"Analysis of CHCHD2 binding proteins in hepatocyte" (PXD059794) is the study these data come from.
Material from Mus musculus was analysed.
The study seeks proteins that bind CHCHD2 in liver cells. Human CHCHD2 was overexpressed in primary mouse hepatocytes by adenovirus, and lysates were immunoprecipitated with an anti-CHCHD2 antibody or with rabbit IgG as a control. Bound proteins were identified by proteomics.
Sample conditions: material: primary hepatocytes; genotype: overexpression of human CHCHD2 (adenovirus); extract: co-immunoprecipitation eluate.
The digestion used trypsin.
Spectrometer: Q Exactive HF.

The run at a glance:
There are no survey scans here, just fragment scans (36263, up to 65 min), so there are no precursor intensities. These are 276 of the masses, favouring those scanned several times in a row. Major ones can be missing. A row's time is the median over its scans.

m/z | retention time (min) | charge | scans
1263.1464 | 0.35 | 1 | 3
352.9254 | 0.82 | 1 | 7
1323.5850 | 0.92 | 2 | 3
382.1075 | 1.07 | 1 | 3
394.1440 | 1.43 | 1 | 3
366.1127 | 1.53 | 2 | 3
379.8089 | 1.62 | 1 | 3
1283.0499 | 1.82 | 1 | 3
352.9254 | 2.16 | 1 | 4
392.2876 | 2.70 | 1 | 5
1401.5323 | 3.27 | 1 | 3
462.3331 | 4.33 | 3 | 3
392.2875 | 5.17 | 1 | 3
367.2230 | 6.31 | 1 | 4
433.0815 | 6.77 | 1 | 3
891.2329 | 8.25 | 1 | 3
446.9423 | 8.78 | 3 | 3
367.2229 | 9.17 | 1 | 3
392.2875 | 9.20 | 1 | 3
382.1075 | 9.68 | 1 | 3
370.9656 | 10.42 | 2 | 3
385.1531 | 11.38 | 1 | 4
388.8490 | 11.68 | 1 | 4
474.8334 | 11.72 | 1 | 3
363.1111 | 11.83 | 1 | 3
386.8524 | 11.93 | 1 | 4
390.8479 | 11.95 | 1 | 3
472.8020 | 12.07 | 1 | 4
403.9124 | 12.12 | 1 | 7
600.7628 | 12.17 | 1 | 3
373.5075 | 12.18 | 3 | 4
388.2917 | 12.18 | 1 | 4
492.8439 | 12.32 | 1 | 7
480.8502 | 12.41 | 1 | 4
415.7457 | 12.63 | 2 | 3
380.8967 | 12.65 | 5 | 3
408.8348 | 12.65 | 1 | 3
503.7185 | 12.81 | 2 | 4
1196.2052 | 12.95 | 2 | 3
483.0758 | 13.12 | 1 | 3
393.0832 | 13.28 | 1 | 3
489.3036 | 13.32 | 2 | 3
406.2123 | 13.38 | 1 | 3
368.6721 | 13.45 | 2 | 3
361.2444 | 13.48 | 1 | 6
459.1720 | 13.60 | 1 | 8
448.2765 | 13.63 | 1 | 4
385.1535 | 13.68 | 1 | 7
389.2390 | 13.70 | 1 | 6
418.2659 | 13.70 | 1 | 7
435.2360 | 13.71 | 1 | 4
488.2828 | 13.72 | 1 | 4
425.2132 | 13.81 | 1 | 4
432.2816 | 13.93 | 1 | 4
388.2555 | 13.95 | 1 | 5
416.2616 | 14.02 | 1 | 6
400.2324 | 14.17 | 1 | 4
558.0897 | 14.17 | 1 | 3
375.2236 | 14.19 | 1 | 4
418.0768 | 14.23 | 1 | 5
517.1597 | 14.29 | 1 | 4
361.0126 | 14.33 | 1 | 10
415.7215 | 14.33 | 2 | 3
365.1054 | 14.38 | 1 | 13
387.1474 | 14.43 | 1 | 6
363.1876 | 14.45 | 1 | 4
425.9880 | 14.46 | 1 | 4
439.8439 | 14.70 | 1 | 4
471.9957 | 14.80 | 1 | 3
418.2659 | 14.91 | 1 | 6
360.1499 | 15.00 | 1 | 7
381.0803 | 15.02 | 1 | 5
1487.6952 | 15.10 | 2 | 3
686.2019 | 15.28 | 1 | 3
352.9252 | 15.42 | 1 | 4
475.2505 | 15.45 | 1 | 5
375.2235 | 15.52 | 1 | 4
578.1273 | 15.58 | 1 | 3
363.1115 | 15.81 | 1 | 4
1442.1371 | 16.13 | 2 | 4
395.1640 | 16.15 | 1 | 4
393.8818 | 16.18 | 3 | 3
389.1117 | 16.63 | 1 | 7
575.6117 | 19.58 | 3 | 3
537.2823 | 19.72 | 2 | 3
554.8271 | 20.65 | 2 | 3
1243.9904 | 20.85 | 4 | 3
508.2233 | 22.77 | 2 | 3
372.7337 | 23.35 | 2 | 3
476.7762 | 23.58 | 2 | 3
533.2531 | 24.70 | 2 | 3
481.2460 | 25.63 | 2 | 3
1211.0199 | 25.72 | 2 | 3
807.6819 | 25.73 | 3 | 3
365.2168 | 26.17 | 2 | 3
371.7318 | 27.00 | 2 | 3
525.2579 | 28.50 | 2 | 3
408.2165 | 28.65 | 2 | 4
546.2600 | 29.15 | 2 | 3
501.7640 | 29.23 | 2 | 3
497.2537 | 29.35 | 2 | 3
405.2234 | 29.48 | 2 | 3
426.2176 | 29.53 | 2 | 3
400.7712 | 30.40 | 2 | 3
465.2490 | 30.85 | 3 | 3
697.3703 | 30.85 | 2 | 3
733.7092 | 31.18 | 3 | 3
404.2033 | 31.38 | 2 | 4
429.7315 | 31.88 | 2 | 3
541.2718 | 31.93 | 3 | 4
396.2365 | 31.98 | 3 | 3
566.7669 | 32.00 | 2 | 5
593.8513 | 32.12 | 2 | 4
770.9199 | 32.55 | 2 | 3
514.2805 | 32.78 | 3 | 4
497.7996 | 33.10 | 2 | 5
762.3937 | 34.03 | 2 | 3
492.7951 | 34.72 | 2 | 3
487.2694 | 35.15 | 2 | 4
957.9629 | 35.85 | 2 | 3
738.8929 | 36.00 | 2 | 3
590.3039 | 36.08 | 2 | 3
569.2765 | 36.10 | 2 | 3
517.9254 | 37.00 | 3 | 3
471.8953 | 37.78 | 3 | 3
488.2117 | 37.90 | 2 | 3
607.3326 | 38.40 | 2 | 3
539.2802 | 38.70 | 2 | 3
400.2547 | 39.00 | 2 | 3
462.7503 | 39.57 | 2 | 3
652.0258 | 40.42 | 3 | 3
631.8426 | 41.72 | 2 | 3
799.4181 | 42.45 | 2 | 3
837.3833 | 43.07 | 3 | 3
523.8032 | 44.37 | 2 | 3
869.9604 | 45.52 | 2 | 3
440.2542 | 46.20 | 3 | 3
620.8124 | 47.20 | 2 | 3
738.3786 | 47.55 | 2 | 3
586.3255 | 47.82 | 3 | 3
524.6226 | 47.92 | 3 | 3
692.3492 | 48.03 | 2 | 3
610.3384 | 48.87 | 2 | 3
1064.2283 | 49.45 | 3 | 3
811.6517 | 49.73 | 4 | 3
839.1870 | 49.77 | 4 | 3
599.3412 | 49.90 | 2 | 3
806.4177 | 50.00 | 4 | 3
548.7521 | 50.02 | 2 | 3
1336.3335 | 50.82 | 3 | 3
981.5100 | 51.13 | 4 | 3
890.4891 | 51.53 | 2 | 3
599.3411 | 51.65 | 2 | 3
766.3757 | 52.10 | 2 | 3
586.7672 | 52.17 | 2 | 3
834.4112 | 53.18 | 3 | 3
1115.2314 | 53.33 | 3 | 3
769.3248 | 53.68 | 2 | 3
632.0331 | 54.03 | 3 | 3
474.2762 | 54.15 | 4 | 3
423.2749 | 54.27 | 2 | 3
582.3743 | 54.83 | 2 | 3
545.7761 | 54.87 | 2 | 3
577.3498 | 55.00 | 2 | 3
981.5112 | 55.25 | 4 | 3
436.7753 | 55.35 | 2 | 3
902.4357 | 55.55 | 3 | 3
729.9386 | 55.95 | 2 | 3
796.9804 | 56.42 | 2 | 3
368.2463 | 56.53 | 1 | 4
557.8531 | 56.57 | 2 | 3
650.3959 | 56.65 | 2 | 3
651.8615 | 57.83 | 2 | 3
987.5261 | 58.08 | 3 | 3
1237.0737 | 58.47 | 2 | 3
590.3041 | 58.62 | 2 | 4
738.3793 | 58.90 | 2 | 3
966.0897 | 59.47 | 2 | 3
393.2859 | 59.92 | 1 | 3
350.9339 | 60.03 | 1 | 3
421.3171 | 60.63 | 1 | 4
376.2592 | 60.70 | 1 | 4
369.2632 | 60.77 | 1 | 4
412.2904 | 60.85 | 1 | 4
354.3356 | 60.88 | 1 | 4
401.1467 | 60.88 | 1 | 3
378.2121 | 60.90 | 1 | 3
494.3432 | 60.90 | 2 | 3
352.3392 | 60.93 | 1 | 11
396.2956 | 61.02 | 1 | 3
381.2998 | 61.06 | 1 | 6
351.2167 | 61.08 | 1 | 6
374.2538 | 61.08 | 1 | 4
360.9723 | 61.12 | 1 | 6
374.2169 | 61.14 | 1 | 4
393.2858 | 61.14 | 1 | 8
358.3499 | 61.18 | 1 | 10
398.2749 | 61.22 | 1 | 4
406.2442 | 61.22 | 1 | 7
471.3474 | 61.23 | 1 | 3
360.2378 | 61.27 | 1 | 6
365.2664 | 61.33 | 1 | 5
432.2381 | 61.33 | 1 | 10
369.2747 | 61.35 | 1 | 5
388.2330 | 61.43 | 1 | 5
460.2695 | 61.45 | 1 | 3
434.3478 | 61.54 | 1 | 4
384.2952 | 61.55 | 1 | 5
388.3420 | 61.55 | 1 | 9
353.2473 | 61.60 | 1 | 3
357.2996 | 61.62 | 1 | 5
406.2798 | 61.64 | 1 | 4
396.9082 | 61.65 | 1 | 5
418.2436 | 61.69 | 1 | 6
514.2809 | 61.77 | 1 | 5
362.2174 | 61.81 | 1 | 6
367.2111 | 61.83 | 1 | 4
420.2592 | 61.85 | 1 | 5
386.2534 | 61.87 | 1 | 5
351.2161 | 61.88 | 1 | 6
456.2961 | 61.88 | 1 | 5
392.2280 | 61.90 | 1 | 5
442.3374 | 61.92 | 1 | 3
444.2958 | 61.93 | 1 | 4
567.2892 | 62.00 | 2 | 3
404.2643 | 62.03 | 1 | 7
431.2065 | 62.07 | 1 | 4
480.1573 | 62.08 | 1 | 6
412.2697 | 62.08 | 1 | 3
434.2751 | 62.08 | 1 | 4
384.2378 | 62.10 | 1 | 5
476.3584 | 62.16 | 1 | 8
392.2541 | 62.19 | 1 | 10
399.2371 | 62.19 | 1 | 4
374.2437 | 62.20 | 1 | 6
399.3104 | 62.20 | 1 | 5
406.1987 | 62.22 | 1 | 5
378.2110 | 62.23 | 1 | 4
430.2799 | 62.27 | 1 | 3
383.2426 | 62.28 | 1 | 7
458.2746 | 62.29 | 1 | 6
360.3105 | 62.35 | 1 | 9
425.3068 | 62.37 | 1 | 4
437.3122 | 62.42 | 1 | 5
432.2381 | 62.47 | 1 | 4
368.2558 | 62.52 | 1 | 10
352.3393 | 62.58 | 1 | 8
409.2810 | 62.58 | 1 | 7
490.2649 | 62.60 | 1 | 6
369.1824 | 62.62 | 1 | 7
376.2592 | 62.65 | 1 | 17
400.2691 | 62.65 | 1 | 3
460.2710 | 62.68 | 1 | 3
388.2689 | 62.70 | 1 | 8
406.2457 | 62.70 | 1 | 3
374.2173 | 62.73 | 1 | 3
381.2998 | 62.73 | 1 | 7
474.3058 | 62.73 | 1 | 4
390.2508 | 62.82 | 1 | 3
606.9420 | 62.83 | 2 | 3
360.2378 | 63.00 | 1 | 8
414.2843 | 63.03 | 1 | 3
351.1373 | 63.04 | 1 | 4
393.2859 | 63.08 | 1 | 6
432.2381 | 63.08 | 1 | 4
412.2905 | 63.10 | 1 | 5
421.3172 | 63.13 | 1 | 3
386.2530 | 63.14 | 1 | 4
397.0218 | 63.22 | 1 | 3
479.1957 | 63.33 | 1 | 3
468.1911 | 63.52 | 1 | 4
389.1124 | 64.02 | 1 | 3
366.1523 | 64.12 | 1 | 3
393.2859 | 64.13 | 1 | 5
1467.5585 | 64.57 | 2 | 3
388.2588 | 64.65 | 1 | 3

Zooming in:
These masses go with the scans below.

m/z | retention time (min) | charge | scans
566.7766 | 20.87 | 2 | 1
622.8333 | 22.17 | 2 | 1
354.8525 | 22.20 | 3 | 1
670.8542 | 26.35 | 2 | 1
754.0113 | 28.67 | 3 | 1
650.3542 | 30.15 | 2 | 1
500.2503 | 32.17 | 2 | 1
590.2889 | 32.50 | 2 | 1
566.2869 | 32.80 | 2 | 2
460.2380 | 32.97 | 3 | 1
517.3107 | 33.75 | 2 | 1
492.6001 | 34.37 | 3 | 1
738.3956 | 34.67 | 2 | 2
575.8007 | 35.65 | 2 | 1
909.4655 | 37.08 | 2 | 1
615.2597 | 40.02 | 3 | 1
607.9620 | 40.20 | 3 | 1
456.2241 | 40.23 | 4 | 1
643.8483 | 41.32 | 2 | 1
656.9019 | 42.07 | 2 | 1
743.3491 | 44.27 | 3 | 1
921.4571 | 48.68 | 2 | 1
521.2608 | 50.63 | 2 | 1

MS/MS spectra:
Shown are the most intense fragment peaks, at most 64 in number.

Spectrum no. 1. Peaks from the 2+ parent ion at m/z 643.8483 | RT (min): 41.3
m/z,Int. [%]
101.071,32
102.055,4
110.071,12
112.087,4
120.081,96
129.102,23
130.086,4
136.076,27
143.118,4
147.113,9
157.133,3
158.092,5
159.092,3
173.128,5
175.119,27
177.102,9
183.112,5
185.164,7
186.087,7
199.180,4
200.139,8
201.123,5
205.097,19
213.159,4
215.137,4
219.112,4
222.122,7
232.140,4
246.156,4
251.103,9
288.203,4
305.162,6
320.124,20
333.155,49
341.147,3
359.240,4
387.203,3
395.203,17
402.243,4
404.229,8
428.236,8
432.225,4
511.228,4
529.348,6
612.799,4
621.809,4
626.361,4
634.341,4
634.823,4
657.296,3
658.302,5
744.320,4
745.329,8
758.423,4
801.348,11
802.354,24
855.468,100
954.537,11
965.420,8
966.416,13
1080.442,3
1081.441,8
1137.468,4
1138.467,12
Annotated peaks: 175.119 y1 | 288.203 y2 | 402.243 y4 | 855.468 y8 | 428.236 y8++ | 954.537 y9 | 205.097 b2 | 333.155 b3 | 432.225 b4 | 158.092 y1-NH3 | 626.361 y6-NH3 | 177.102 a2 | 305.162 a3 | 404.229 a4 | 186.087 internal GQ | 341.147 internal PDQ | 101.071 Imm-Q | 112.087 Imm-R-NH3 | 120.081 Imm-F
Potential peptides:
1. FGQVPDQLGGLR | 99%

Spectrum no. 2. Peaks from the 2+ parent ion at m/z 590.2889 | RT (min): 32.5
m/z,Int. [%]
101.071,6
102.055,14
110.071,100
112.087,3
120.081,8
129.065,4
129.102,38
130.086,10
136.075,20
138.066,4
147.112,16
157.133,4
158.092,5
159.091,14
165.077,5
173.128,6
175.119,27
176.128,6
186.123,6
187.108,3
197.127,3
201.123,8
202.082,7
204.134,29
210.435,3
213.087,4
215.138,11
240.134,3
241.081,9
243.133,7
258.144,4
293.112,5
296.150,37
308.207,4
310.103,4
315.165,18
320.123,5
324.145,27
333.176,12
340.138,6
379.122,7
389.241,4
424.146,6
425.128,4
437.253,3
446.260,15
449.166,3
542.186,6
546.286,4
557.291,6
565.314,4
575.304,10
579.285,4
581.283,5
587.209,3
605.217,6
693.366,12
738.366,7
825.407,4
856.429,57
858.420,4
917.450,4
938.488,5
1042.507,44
Annotated peaks: 175.119 y1 | 437.253 y3 | 565.314 y4 | 693.366 y5 | 856.429 y6 | 1042.507 y7 | 324.145 b2 | 158.092 y1-NH3 | 296.150 a2 | 581.283 prec-H2O++ | 101.071 Imm-Q | 110.071 Imm-H | 112.087 Imm-R-NH3 | 136.075 Imm-Y | 159.091 Imm-W
Potential peptides:
1. HWYQQYVR | 99%

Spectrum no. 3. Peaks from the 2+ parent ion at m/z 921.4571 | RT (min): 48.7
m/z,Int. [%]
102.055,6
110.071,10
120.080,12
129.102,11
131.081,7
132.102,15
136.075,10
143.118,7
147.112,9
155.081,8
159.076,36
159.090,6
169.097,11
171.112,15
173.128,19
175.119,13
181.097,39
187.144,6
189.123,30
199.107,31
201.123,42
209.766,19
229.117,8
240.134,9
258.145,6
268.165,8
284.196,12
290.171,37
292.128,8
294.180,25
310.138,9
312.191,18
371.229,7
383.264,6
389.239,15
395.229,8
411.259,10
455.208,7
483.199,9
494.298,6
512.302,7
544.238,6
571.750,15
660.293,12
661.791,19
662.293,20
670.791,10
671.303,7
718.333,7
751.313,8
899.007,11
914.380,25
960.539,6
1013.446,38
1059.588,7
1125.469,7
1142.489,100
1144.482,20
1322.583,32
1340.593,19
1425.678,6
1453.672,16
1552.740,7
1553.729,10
Annotated peaks: 132.102 y1 | 189.123 y2 | 290.171 y3 | 389.239 y4 | 483.199 b4 | 751.313 b7 | 914.380 b8 | 1013.446 b9 | 1142.489 b10 | 571.750 b10++ | 1340.593 b12 | 670.791 b12++ | 1453.672 b13 | 1552.740 b14 | 171.112 y2-H2O | 371.229 y4-H2O | 1125.469 b10-NH3 | 1322.583 b12-H2O | 661.791 b12-H2O++ | 662.293 b12-NH3++ | 718.333 b13-H2O++ | 455.208 a4 | 1425.678 a13 | 131.081 internal TG-CO | 155.081 internal PG | 159.076 internal TG | 173.128 internal VT-CO | 181.097 internal PT-H2O | 199.107 internal PT | 201.123 internal VT | 229.117 internal VE | 240.134 internal VTG-H2O | 258.145 internal VTG | 294.180 internal PTI-H2O | 312.191 internal PTI | 411.259 internal PTIV | 512.302 internal PTIVT | 660.293 internal PGNYVE | 102.055 Imm-E | 110.071 Imm-H | 136.075 Imm-Y
Potential peptides:
1. VMDHPGNYVEPTIVTGL | 99%

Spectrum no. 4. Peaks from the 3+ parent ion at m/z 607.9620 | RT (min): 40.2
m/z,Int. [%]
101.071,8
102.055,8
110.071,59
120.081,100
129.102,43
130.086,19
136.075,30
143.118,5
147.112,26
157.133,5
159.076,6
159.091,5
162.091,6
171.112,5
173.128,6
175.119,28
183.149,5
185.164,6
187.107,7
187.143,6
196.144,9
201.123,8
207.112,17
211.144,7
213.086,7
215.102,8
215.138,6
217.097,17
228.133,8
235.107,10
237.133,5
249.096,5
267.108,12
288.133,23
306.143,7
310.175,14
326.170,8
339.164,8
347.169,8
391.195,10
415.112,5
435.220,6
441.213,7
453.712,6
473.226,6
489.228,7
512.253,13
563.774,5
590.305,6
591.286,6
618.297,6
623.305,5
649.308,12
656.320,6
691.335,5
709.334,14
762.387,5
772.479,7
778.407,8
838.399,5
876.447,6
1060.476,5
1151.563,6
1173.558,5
Annotated peaks: 147.112 y1 | 310.175 y2 | 441.213 y3 | 512.253 y4 | 649.308 y5 | 762.387 y6 | 876.447 y7 | 1151.563 y9 | 709.334 y11++ | 235.107 b2 | 306.143 b3 | 1060.476 b9 | 1173.558 b10 | 691.335 b12++ | 838.399 b14++ | 129.102 y1-H2O | 130.086 y1-NH3 | 217.097 b2-H2O | 288.133 b3-H2O | 207.112 a2 | 143.118 internal AV-CO | 159.076 internal SA | 171.112 internal AV | 228.133 internal NL | 237.133 internal VH | 249.096 internal HE-H2O | 267.108 internal HE | 101.071 Imm-Q | 102.055 Imm-E | 110.071 Imm-H | 120.081 Imm-F | 136.075 Imm-Y
Potential peptides:
1. FSAVHEFQNLHAMYK | 99%

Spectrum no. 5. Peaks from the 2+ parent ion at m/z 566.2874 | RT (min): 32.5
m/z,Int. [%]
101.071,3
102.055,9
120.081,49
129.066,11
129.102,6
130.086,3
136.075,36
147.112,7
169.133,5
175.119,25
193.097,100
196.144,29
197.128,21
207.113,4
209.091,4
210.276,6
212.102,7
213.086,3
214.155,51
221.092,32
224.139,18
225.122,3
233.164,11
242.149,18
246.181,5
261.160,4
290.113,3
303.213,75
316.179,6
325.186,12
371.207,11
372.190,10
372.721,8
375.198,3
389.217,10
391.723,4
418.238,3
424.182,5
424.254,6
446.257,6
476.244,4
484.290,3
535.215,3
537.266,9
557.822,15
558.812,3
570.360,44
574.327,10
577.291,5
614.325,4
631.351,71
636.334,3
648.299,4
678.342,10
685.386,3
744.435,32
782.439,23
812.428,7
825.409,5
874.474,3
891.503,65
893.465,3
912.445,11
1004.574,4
Annotated peaks: 147.112 y1 | 246.181 y2 | 570.360 y5 | 685.386 y6 | 782.439 y7 | 391.723 y7++ | 221.092 b2 | 129.102 y1-H2O | 130.086 y1-NH3 | 893.465 y8-H2O | 193.097 a2 | 325.186 internal PNI | 424.182 internal PDPN | 424.254 internal PNIV | 537.266 internal PDPNI | 636.334 internal PDPNIV | 102.055 Imm-E | 136.075 Imm-Y
Potential peptides:
1. GYEPDPNIVK | 99%
Another precursor seems to contribute: QIFLGGVDKR, 2+, precursor 566.82. Ions: 175.119 y1 | 242.149 b2 | 303.213 y2 | 389.217 b3 | 418.238 y3 | 574.327 y5 | 631.351 y6 | 744.435 y7 | 891.503 y8

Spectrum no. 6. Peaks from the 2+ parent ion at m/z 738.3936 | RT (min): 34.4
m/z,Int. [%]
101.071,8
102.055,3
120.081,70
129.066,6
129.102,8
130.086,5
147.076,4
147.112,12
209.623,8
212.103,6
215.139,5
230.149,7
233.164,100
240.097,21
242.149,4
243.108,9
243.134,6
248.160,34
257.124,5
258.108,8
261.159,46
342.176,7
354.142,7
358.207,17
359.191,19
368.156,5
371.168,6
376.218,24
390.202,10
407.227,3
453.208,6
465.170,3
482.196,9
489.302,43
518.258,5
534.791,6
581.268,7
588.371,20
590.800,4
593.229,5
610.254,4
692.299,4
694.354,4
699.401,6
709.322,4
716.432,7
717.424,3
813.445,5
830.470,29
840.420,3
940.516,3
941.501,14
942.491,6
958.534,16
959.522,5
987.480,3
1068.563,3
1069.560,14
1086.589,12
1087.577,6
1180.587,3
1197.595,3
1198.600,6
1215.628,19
Annotated peaks: 147.112 y1 | 248.160 y2 | 376.218 y3 | 489.302 y4 | 588.371 y5 | 716.432 y6 | 830.470 y7 | 958.534 y8 | 1086.589 y9 | 1215.628 y10 | 261.159 b2 | 390.202 b3 | 518.258 b4 | 987.480 b8 | 129.102 y1-H2O | 130.086 y1-NH3 | 230.149 y2-H2O | 358.207 y3-H2O | 359.191 y3-NH3 | 699.401 y6-NH3 | 813.445 y7-NH3 | 407.227 y7-NH3++ | 940.516 y8-H2O | 941.501 y8-NH3 | 1069.560 y9-NH3 | 534.791 y9-H2O++ | 1198.600 y10-NH3 | 233.164 a2 | 215.139 internal LE-CO | 240.097 internal EQ-H2O | 242.149 internal LQ | 243.108 internal QN | 243.134 internal LE | 257.124 internal QQ | 258.108 internal EQ | 342.176 internal NQV | 371.168 internal QQN | 101.071 Imm-Q | 102.055 Imm-E | 120.081 Imm-F
Potential peptides:
1. FLEQQNQVLQTK | 99%

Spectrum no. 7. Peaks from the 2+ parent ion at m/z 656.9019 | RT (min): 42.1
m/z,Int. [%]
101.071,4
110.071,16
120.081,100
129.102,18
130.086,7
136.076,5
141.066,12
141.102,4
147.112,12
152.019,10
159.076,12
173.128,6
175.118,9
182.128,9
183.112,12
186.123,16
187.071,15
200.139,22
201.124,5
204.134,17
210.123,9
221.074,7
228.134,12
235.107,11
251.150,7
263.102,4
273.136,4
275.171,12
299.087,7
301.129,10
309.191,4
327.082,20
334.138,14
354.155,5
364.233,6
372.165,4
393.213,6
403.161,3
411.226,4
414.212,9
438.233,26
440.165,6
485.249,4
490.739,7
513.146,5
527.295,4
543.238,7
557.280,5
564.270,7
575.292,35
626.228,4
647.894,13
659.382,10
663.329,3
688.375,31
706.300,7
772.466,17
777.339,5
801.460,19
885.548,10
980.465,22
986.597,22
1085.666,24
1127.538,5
Annotated peaks: 175.118 y1 | 659.382 y5 | 772.466 y6 | 885.548 y7 | 986.597 y8 | 1085.666 y9 | 228.134 b2 | 210.123 b2-H2O | 309.191 b3-H2O | 411.226 b4-NH3 | 101.071 a1 | 200.139 a2 | 647.894 prec-H2O++
Potential peptides:
1. QVVTLLNELKR | 99%

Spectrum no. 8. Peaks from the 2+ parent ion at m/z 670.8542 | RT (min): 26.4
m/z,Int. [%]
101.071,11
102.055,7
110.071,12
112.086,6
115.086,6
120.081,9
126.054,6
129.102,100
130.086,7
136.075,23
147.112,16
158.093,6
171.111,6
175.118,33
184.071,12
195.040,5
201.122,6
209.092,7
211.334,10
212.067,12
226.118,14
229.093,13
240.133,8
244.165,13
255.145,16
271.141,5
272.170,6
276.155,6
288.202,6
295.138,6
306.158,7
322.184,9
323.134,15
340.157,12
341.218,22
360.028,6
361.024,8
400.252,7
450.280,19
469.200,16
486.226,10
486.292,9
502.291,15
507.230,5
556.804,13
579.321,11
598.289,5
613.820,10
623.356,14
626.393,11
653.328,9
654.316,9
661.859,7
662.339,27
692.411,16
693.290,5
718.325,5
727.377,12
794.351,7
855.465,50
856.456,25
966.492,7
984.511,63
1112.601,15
Annotated peaks: 147.112 y1 | 450.280 y3 | 579.321 y4 | 692.411 y5 | 855.465 y6 | 984.511 y7 | 1112.601 y8 | 556.804 y8++ | 613.820 y9++ | 229.093 b2 | 486.226 b4 | 129.102 y1-H2O | 130.086 y1-NH3 | 966.492 y7-H2O | 212.067 b2-NH3 | 340.157 b3-NH3 | 469.200 b4-NH3 | 662.339 prec-NH3++ | 102.055 Imm-E | 112.086 Imm-R-NH3 | 120.081 Imm-F | 136.075 Imm-Y
Potential peptides:
1. NNKEYLEFRK | 99%

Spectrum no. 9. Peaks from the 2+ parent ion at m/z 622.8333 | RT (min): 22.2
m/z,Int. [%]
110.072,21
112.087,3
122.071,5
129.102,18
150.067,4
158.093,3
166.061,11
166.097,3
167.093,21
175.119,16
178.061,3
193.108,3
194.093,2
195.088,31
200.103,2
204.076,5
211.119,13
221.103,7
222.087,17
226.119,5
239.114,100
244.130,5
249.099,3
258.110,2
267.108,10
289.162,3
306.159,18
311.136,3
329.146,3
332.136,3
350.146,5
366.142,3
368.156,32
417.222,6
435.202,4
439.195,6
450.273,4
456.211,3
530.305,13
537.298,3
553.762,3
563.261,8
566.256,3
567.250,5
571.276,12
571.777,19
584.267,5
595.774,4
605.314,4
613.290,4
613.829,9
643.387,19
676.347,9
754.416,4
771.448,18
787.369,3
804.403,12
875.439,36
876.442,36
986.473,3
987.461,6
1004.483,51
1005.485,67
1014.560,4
Annotated peaks: 175.119 y1 | 289.162 y2 | 417.222 y3 | 530.305 y4 | 643.387 y5 | 771.448 y6 | 450.273 y7++ | 1014.560 y8 | 158.093 y1-NH3 | 754.416 y6-NH3 | 456.211 b4-H2O | 584.267 b5-H2O | 613.829 prec-H2O++ | 112.087 Imm-R-NH3
Potential peptides:
1. ETDKQILQNR | 90%
Another precursor seems to contribute: THEAQIQEMR, 2+, precursor 621.80. Ions: 239.114 b2 | 306.159 y2 | 368.156 b3 | 435.202 y3 | 439.195 b4 | 563.261 y4 | 567.250 b5 | 676.347 y5 | 804.403 y6 | 875.439 y7 | 1004.483 y8

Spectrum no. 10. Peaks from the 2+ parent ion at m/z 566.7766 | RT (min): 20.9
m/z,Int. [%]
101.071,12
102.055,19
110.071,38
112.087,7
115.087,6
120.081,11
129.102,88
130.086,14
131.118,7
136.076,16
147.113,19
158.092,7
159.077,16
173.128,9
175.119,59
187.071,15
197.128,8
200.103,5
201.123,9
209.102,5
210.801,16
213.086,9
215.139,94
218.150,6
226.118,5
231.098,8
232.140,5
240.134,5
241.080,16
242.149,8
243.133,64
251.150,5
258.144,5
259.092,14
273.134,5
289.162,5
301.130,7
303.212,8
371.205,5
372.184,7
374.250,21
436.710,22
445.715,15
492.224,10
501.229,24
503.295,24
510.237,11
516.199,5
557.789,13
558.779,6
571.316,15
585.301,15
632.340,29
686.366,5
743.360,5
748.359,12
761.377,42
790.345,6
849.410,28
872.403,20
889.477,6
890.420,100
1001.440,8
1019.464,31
Annotated peaks: 175.119 y1 | 303.212 y2 | 374.250 y3 | 503.295 y4 | 632.340 y5 | 761.377 y6 | 890.420 y7 | 445.715 y7++ | 1019.464 y8 | 510.237 y8++ | 243.133 b2 | 158.092 y1-NH3 | 743.360 y6-H2O | 372.184 y6-H2O++ | 872.403 y7-H2O | 436.710 y7-H2O++ | 1001.440 y8-H2O | 215.139 a2 | 231.098 internal EE-CO | 241.080 internal EE-H2O | 259.092 internal EE | 102.055 Imm-E | 112.087 Imm-R-NH3
Potential peptides:
1. LEEEEEAKR | 99%

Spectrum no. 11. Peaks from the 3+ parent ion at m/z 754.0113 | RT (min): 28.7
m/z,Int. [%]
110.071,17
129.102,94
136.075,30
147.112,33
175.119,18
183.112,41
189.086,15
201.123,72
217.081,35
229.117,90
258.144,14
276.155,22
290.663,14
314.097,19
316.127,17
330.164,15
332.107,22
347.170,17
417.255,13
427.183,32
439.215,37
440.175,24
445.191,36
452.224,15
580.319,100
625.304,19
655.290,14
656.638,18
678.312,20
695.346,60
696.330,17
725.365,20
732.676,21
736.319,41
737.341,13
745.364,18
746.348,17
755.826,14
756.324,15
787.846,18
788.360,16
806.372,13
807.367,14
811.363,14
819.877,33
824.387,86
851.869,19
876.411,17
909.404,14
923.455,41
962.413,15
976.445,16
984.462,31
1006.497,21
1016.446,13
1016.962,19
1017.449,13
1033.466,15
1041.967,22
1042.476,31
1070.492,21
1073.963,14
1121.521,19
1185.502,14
Annotated peaks: 147.112 y1 | 417.255 y3 | 580.319 y4 | 290.663 y4++ | 695.346 y5 | 824.387 y6 | 923.455 y7 | 1070.492 y8 | 851.869 y13++ | 1016.446 y16++ | 1073.963 y17++ | 229.117 b2 | 445.191 b4 | 129.102 y1-H2O | 678.312 y5-NH3 | 806.372 y6-H2O | 807.367 y6-NH3 | 1006.497 y8-CH4SO | 1121.521 y9-CH4SO | 819.877 y13-CH4SO++ | 984.462 y16-CH4SO++ | 1041.967 y17-CH4SO++ | 427.183 b4-H2O | 201.123 a2 | 732.676 prec-CH4SO+++ | 189.086 internal SE-CO | 217.081 internal SE | 314.097 internal DSE-H2O | 330.164 internal SEL | 332.107 internal DSE | 136.075 Imm-Y | 1042.476 y17-CH4SO++ M+1
Potential peptides:
1. LDSELKNM(+15.99)QDM(+15.99)VEDYRNK | 99%

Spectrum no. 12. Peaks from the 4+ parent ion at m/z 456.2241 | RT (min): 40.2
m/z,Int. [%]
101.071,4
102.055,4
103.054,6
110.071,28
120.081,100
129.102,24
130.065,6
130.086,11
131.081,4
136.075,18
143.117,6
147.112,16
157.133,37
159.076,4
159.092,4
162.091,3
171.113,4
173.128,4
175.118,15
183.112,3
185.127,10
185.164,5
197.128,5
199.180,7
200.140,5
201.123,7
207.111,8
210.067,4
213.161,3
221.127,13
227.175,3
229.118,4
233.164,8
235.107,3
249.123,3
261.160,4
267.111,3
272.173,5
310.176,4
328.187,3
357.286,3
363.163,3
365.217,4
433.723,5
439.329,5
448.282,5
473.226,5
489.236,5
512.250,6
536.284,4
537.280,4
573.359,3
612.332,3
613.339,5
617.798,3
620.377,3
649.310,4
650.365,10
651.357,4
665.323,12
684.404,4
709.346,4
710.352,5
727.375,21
The same neutral mass as scan 4, at another charge and at about the same time. Shared peaks include scan 4's b2, y1, y2, y4 and y5.
Annotated peaks: 147.112 y1 | 310.176 y2 | 512.250 y4 | 649.310 y5 | 473.226 y11+++ | 235.107 b2 | 129.102 y1-H2O | 130.086 y1-NH3 | 207.111 a2 | 101.071 Imm-Q | 102.055 Imm-E | 110.071 Imm-H | 120.081 Imm-F | 136.075 Imm-Y
Potential peptides:
1. FSAVHEFQNLHAMYK | 90%

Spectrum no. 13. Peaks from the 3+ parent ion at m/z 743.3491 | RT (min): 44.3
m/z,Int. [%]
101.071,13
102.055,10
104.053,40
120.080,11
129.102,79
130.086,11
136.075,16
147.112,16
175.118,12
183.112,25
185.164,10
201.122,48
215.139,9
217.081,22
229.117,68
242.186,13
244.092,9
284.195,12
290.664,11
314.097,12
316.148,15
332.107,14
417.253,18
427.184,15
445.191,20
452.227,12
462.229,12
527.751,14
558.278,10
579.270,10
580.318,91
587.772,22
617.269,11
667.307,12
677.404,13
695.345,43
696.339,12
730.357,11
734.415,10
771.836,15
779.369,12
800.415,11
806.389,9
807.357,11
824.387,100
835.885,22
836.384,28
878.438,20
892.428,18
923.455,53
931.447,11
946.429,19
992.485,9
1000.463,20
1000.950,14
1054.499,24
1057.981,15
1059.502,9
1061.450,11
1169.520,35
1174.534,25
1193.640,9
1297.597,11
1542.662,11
Compared with scan 11, the neutral mass is about 31.99 Da lighter. Recurring here: scan 11's b4, y1, y3, y4, y4++, y5, y6 and y7. Moved by the same mass, divided by the ion's charge: that scan's y13++ to 835.885, y16++ to 1000.463, y17++ to 1057.981.
Annotated peaks: 147.112 y1 | 417.253 y3 | 580.318 y4 | 290.664 y4++ | 695.345 y5 | 824.387 y6 | 923.455 y7 | 462.229 y7++ | 1054.499 y8 | 527.751 y8++ | 1169.520 y9 | 1297.597 y10 | 1542.662 y12 | 771.836 y12++ | 835.885 y13++ | 892.428 y14++ | 1000.463 y16++ | 667.307 y16+++ | 1057.981 y17++ | 229.117 b2 | 316.148 b3 | 445.191 b4 | 558.278 b5 | 800.415 b7 | 931.447 b8 | 1059.502 b9 | 1174.534 b10 | 587.772 b10++ | 129.102 y1-H2O | 130.086 y1-NH3 | 806.389 y6-H2O | 807.357 y6-NH3 | 427.184 b4-H2O | 201.122 a2 | 217.081 internal SE | 242.186 internal LK | 244.092 internal QD | 314.097 internal DSE-H2O | 332.107 internal DSE | 101.071 Imm-Q | 102.055 Imm-E | 104.053 Imm-M | 136.075 Imm-Y | 836.384 y13++ M+1
Potential peptides:
1. LDSELKNMQDMVEDYRNK | 99%

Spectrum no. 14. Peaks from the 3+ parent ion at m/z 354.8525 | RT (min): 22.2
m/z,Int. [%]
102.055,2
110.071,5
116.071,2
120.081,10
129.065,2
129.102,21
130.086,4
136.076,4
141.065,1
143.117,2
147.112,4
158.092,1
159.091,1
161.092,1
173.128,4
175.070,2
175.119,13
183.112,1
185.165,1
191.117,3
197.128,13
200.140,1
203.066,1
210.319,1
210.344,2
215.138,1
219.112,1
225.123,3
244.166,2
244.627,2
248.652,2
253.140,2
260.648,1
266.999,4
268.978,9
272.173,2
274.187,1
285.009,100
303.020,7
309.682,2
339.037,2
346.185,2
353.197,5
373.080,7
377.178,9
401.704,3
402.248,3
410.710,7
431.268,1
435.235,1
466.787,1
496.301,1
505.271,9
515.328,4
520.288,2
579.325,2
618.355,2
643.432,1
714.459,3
Annotated peaks: 175.119 y1 | 377.178 y3 | 505.271 y4 | 253.140 y4++ | 618.355 y5 | 309.682 y5++ | 353.197 y6++ | 410.710 y7++ | 158.092 y1-NH3 | 244.627 y4-NH3++ | 401.704 y7-H2O++ | 225.123 b2-H2O | 102.055 a1 | 215.138 a2
Potential peptides:
1. ELDSLKSDR | 99%

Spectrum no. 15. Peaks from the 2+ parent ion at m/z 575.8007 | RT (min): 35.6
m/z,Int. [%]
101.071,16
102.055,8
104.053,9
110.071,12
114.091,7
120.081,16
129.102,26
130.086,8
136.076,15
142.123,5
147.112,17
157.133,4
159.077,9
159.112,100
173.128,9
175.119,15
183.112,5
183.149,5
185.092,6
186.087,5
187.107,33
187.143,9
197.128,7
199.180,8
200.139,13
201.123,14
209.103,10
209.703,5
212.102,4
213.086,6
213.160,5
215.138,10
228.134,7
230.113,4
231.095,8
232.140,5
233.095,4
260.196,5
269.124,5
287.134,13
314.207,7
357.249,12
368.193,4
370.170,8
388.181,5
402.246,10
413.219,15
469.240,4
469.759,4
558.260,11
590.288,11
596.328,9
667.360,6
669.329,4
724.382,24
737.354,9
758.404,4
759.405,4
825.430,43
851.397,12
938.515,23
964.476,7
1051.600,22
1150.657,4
Annotated peaks: 175.119 y1 | 590.288 y6 | 737.354 y7 | 851.397 y8 | 964.476 y9 | 187.107 b2 | 287.134 y6-NH3++ | 159.112 a2 | 120.081 Imm-F
Potential peptides:
1. SVINFGSSSPR | 90%

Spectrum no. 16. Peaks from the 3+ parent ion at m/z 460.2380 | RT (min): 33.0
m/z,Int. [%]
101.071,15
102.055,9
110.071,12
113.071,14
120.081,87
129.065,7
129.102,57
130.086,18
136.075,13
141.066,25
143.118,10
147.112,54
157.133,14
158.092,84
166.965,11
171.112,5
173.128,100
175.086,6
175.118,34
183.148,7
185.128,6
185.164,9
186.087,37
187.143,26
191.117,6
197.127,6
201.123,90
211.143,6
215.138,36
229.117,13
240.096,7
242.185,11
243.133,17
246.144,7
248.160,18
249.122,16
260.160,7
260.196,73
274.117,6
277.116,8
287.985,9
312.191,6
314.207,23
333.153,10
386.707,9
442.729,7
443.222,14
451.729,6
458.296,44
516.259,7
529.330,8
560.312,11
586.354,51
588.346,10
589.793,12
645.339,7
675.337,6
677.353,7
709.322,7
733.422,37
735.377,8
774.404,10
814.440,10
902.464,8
Annotated peaks: 147.112 y1 | 560.312 y4 | 675.337 y5 | 774.404 y6 | 902.464 y7 | 451.729 y7++ | 516.259 y8++ | 589.793 y9++ | 201.123 b2 | 129.102 y1-H2O | 130.086 y1-NH3 | 442.729 y7-H2O++ | 443.222 y7-NH3++ | 173.128 a2 | 101.071 Imm-Q | 102.055 Imm-E | 120.081 Imm-F
Potential peptides:
1. SLFEQVDREQK | 99%

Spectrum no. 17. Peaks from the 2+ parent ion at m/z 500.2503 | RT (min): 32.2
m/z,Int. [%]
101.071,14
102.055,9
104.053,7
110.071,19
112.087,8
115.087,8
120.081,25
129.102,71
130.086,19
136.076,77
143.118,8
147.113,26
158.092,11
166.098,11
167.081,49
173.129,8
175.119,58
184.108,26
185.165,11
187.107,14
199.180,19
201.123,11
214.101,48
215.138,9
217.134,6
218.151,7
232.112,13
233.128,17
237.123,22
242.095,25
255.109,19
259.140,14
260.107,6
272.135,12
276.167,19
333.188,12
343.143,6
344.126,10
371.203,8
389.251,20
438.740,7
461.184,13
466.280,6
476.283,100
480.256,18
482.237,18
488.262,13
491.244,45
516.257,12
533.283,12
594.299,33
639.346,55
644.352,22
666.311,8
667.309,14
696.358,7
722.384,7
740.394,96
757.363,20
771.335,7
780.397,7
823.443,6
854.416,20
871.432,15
Annotated peaks: 175.119 y1 | 276.167 y2 | 389.251 y3 | 476.283 y4 | 639.346 y5 | 740.394 y6 | 871.432 y7 | 260.107 b2 | 158.092 y1-NH3 | 259.140 y2-NH3 | 722.384 y6-H2O | 242.095 b2-H2O | 343.143 b3-H2O | 344.126 b3-NH3 | 101.071 a1 | 232.112 a2 | 491.244 prec-H2O++ | 173.129 internal SL-CO | 201.123 internal SL | 215.138 internal LT | 104.053 Imm-M | 112.087 Imm-R-NH3 | 136.076 Imm-Y
Potential peptides:
1. QMTYSLTR | 99%
Another precursor seems to contribute: DRPFKPYNFSAR, 3+, precursor 499.92. Ions: 272.135 b2 | 333.188 y3 | 480.256 y4 | 516.257 b4 | 594.299 y5 | 644.352 b5 | 757.363 y6 | 854.416 y7

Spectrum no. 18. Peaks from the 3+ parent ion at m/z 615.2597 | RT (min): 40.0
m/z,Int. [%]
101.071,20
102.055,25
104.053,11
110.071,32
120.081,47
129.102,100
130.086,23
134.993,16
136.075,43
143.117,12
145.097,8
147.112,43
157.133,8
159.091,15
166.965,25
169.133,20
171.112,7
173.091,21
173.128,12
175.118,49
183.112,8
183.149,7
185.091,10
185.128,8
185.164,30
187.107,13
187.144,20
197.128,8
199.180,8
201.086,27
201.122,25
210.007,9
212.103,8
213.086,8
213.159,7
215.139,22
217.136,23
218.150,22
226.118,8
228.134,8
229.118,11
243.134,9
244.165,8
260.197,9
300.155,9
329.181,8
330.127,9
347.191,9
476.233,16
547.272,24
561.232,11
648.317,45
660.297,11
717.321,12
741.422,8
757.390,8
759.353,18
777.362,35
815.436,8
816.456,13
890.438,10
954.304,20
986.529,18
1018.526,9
Annotated peaks: none
Potential peptides: unidentified

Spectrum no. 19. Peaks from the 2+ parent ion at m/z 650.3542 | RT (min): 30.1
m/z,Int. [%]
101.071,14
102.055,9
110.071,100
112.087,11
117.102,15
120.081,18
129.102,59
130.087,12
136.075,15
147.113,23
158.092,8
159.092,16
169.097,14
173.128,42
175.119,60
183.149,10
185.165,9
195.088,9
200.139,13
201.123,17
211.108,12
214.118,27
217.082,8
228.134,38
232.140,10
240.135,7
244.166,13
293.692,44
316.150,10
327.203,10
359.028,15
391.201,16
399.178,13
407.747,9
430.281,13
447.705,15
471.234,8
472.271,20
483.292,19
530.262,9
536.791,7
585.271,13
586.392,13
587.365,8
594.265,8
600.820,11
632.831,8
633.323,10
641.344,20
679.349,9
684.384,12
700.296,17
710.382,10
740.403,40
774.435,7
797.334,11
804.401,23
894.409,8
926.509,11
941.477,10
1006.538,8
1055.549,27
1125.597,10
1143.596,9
Annotated peaks: 175.119 y1 | 232.140 y2 | 430.281 y4 | 293.692 y5++ | 407.747 y7++ | 472.271 y8++ | 536.791 y9++ | 600.820 y10++ | 228.134 b2 | 1125.597 b10 | 158.092 y1-NH3 | 684.384 y6-NH3 | 926.509 y8-NH3 | 1055.549 y9-NH3 | 211.108 b2-NH3 | 200.139 a2 | 641.344 prec-H2O++ | 101.071 Imm-Q | 102.055 Imm-E | 112.087 Imm-R-NH3
Potential peptides:
1. VQEEIDRVVGR | 99%

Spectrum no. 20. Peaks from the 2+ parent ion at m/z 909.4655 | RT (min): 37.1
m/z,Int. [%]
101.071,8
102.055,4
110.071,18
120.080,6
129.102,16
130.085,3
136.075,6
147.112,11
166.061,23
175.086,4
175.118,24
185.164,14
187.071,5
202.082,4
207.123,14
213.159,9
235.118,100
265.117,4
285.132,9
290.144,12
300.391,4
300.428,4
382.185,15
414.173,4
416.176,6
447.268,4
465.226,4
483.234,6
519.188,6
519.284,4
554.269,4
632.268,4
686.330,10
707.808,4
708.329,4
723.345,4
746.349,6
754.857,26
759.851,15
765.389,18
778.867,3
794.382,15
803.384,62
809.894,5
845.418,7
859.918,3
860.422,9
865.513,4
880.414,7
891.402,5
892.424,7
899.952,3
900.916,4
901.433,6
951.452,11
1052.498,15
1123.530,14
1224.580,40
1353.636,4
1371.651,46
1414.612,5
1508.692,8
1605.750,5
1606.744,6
Annotated peaks: 175.118 y1 | 290.144 y2 | 765.389 y6 | 880.414 y7 | 951.452 y8 | 1052.498 y9 | 1123.530 y10 | 1224.580 y11 | 1371.651 y12 | 686.330 y12++ | 1508.692 y13 | 754.857 y13++ | 1605.750 y14 | 803.384 y14++ | 859.918 y15++ | 213.159 b2 | 447.268 b4 | 1353.636 y12-H2O | 746.349 y13-NH3++ | 794.382 y14-H2O++ | 185.164 a2 | 187.071 internal AD | 207.123 internal PH-CO | 235.118 internal PH | 285.132 internal HF | 382.185 internal PHF | 483.234 internal PHFT | 554.269 internal PHFTA | 102.055 Imm-E | 110.071 Imm-H | 120.080 Imm-F | 1606.744 y14 M+1
Potential peptides:
1. VIPHFTATADAFKEDR | 99%

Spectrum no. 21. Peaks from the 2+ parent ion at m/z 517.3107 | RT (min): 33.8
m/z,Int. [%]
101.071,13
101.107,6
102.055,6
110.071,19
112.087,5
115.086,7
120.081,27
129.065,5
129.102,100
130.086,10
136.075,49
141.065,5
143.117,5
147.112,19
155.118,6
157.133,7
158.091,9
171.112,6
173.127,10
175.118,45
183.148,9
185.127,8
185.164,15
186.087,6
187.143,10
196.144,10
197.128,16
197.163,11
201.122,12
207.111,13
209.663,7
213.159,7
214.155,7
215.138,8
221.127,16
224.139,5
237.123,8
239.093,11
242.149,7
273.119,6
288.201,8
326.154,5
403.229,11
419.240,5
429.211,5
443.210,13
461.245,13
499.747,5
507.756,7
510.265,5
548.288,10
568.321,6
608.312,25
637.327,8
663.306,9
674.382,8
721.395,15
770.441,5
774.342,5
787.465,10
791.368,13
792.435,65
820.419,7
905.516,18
Annotated peaks: 175.118 y1 | 461.245 y5 | 608.312 y6 | 721.395 y7 | 792.435 y8 | 905.516 y9 | 158.091 y1-NH3 | 101.107 a1 | 112.087 Imm-R-NH3 | 120.081 Imm-F
Potential peptides:
1. KIAIFGATGR | 99%

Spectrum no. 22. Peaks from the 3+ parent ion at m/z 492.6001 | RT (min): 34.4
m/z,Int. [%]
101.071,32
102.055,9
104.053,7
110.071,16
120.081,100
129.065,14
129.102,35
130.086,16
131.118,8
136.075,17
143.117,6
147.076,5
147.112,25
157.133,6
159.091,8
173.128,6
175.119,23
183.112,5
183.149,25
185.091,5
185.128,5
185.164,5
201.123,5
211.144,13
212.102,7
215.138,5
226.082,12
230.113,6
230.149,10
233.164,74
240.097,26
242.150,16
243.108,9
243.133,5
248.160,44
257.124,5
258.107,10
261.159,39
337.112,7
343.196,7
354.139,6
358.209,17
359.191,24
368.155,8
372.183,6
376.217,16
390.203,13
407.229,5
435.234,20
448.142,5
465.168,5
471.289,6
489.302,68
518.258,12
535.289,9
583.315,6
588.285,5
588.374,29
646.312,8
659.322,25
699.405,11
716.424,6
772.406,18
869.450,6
Same neutral mass as scan 6, at another charge and at about the same time. The peaks in common include that scan's b3, b4, y1, y2, y3, y4, y5 and y6.
Annotated peaks: 147.112 y1 | 248.160 y2 | 376.217 y3 | 489.302 y4 | 588.374 y5 | 716.424 y6 | 261.159 b2 | 390.203 b3 | 518.258 b4 | 646.312 b5 | 129.102 y1-H2O | 130.086 y1-NH3 | 230.149 y2-H2O | 358.209 y3-H2O | 359.191 y3-NH3 | 471.289 y4-H2O | 699.405 y6-NH3 | 407.229 y7-NH3++ | 535.289 y9-NH3++ | 233.164 a2 | 212.102 internal QT-H2O | 215.138 internal LE-CO | 230.113 internal QT | 240.097 internal EQ-H2O | 242.150 internal LQ | 243.108 internal QN | 243.133 internal LE | 257.124 internal QQ | 258.107 internal EQ | 343.196 internal LQT | 101.071 Imm-Q | 102.055 Imm-E | 120.081 Imm-F
Potential peptides:
1. FLEQQNQVLQTK | 99%

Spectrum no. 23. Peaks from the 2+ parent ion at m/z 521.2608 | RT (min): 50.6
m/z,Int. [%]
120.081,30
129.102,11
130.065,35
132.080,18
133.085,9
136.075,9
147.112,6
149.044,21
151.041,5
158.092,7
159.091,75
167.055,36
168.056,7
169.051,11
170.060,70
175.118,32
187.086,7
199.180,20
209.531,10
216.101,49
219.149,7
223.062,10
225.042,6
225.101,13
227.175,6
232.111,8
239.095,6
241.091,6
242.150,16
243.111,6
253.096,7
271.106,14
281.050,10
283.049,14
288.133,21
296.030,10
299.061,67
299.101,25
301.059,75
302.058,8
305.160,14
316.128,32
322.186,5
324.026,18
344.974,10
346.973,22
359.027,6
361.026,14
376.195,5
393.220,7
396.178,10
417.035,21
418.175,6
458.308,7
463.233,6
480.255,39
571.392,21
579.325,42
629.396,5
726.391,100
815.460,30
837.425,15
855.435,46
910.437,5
Annotated peaks: 175.118 y1 | 322.186 y2 | 393.220 y3 | 480.255 y4 | 579.325 y5 | 726.391 y6 | 855.435 y7 | 316.128 b2 | 158.092 y1-NH3 | 305.160 y2-NH3 | 376.195 y3-NH3 | 463.233 y4-NH3 | 837.425 y7-H2O | 288.133 a2 | 120.081 Imm-F | 159.091 Imm-W
Potential peptides:
1. WEFVSAFR | 99%

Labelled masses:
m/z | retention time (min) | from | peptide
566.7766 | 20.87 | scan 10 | LEEEEEAKR
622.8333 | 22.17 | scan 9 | ETDKQILQNR
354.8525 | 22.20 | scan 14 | ELDSLKSDR
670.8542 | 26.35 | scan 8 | NNKEYLEFRK
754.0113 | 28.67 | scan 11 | LDSELKNM(+15.99)QDM(+15.99)VEDYRNK
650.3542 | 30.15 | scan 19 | VQEEIDRVVGR
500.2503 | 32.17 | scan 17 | QMTYSLTR
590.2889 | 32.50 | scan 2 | HWYQQYVR
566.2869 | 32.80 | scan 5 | GYEPDPNIVK
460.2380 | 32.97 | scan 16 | SLFEQVDREQK
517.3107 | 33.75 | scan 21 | KIAIFGATGR
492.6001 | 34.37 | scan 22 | FLEQQNQVLQTK
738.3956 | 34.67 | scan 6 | FLEQQNQVLQTK
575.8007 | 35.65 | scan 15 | SVINFGSSSPR
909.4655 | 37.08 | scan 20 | VIPHFTATADAFKEDR
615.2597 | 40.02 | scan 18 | unknown
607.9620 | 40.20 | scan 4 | FSAVHEFQNLHAMYK
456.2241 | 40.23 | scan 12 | FSAVHEFQNLHAMYK
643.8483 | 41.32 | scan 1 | FGQVPDQLGGLR
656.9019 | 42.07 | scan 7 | QVVTLLNELKR
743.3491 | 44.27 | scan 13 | LDSELKNMQDMVEDYRNK
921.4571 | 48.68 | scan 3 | VMDHPGNYVEPTIVTGL
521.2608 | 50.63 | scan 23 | WEFVSAFR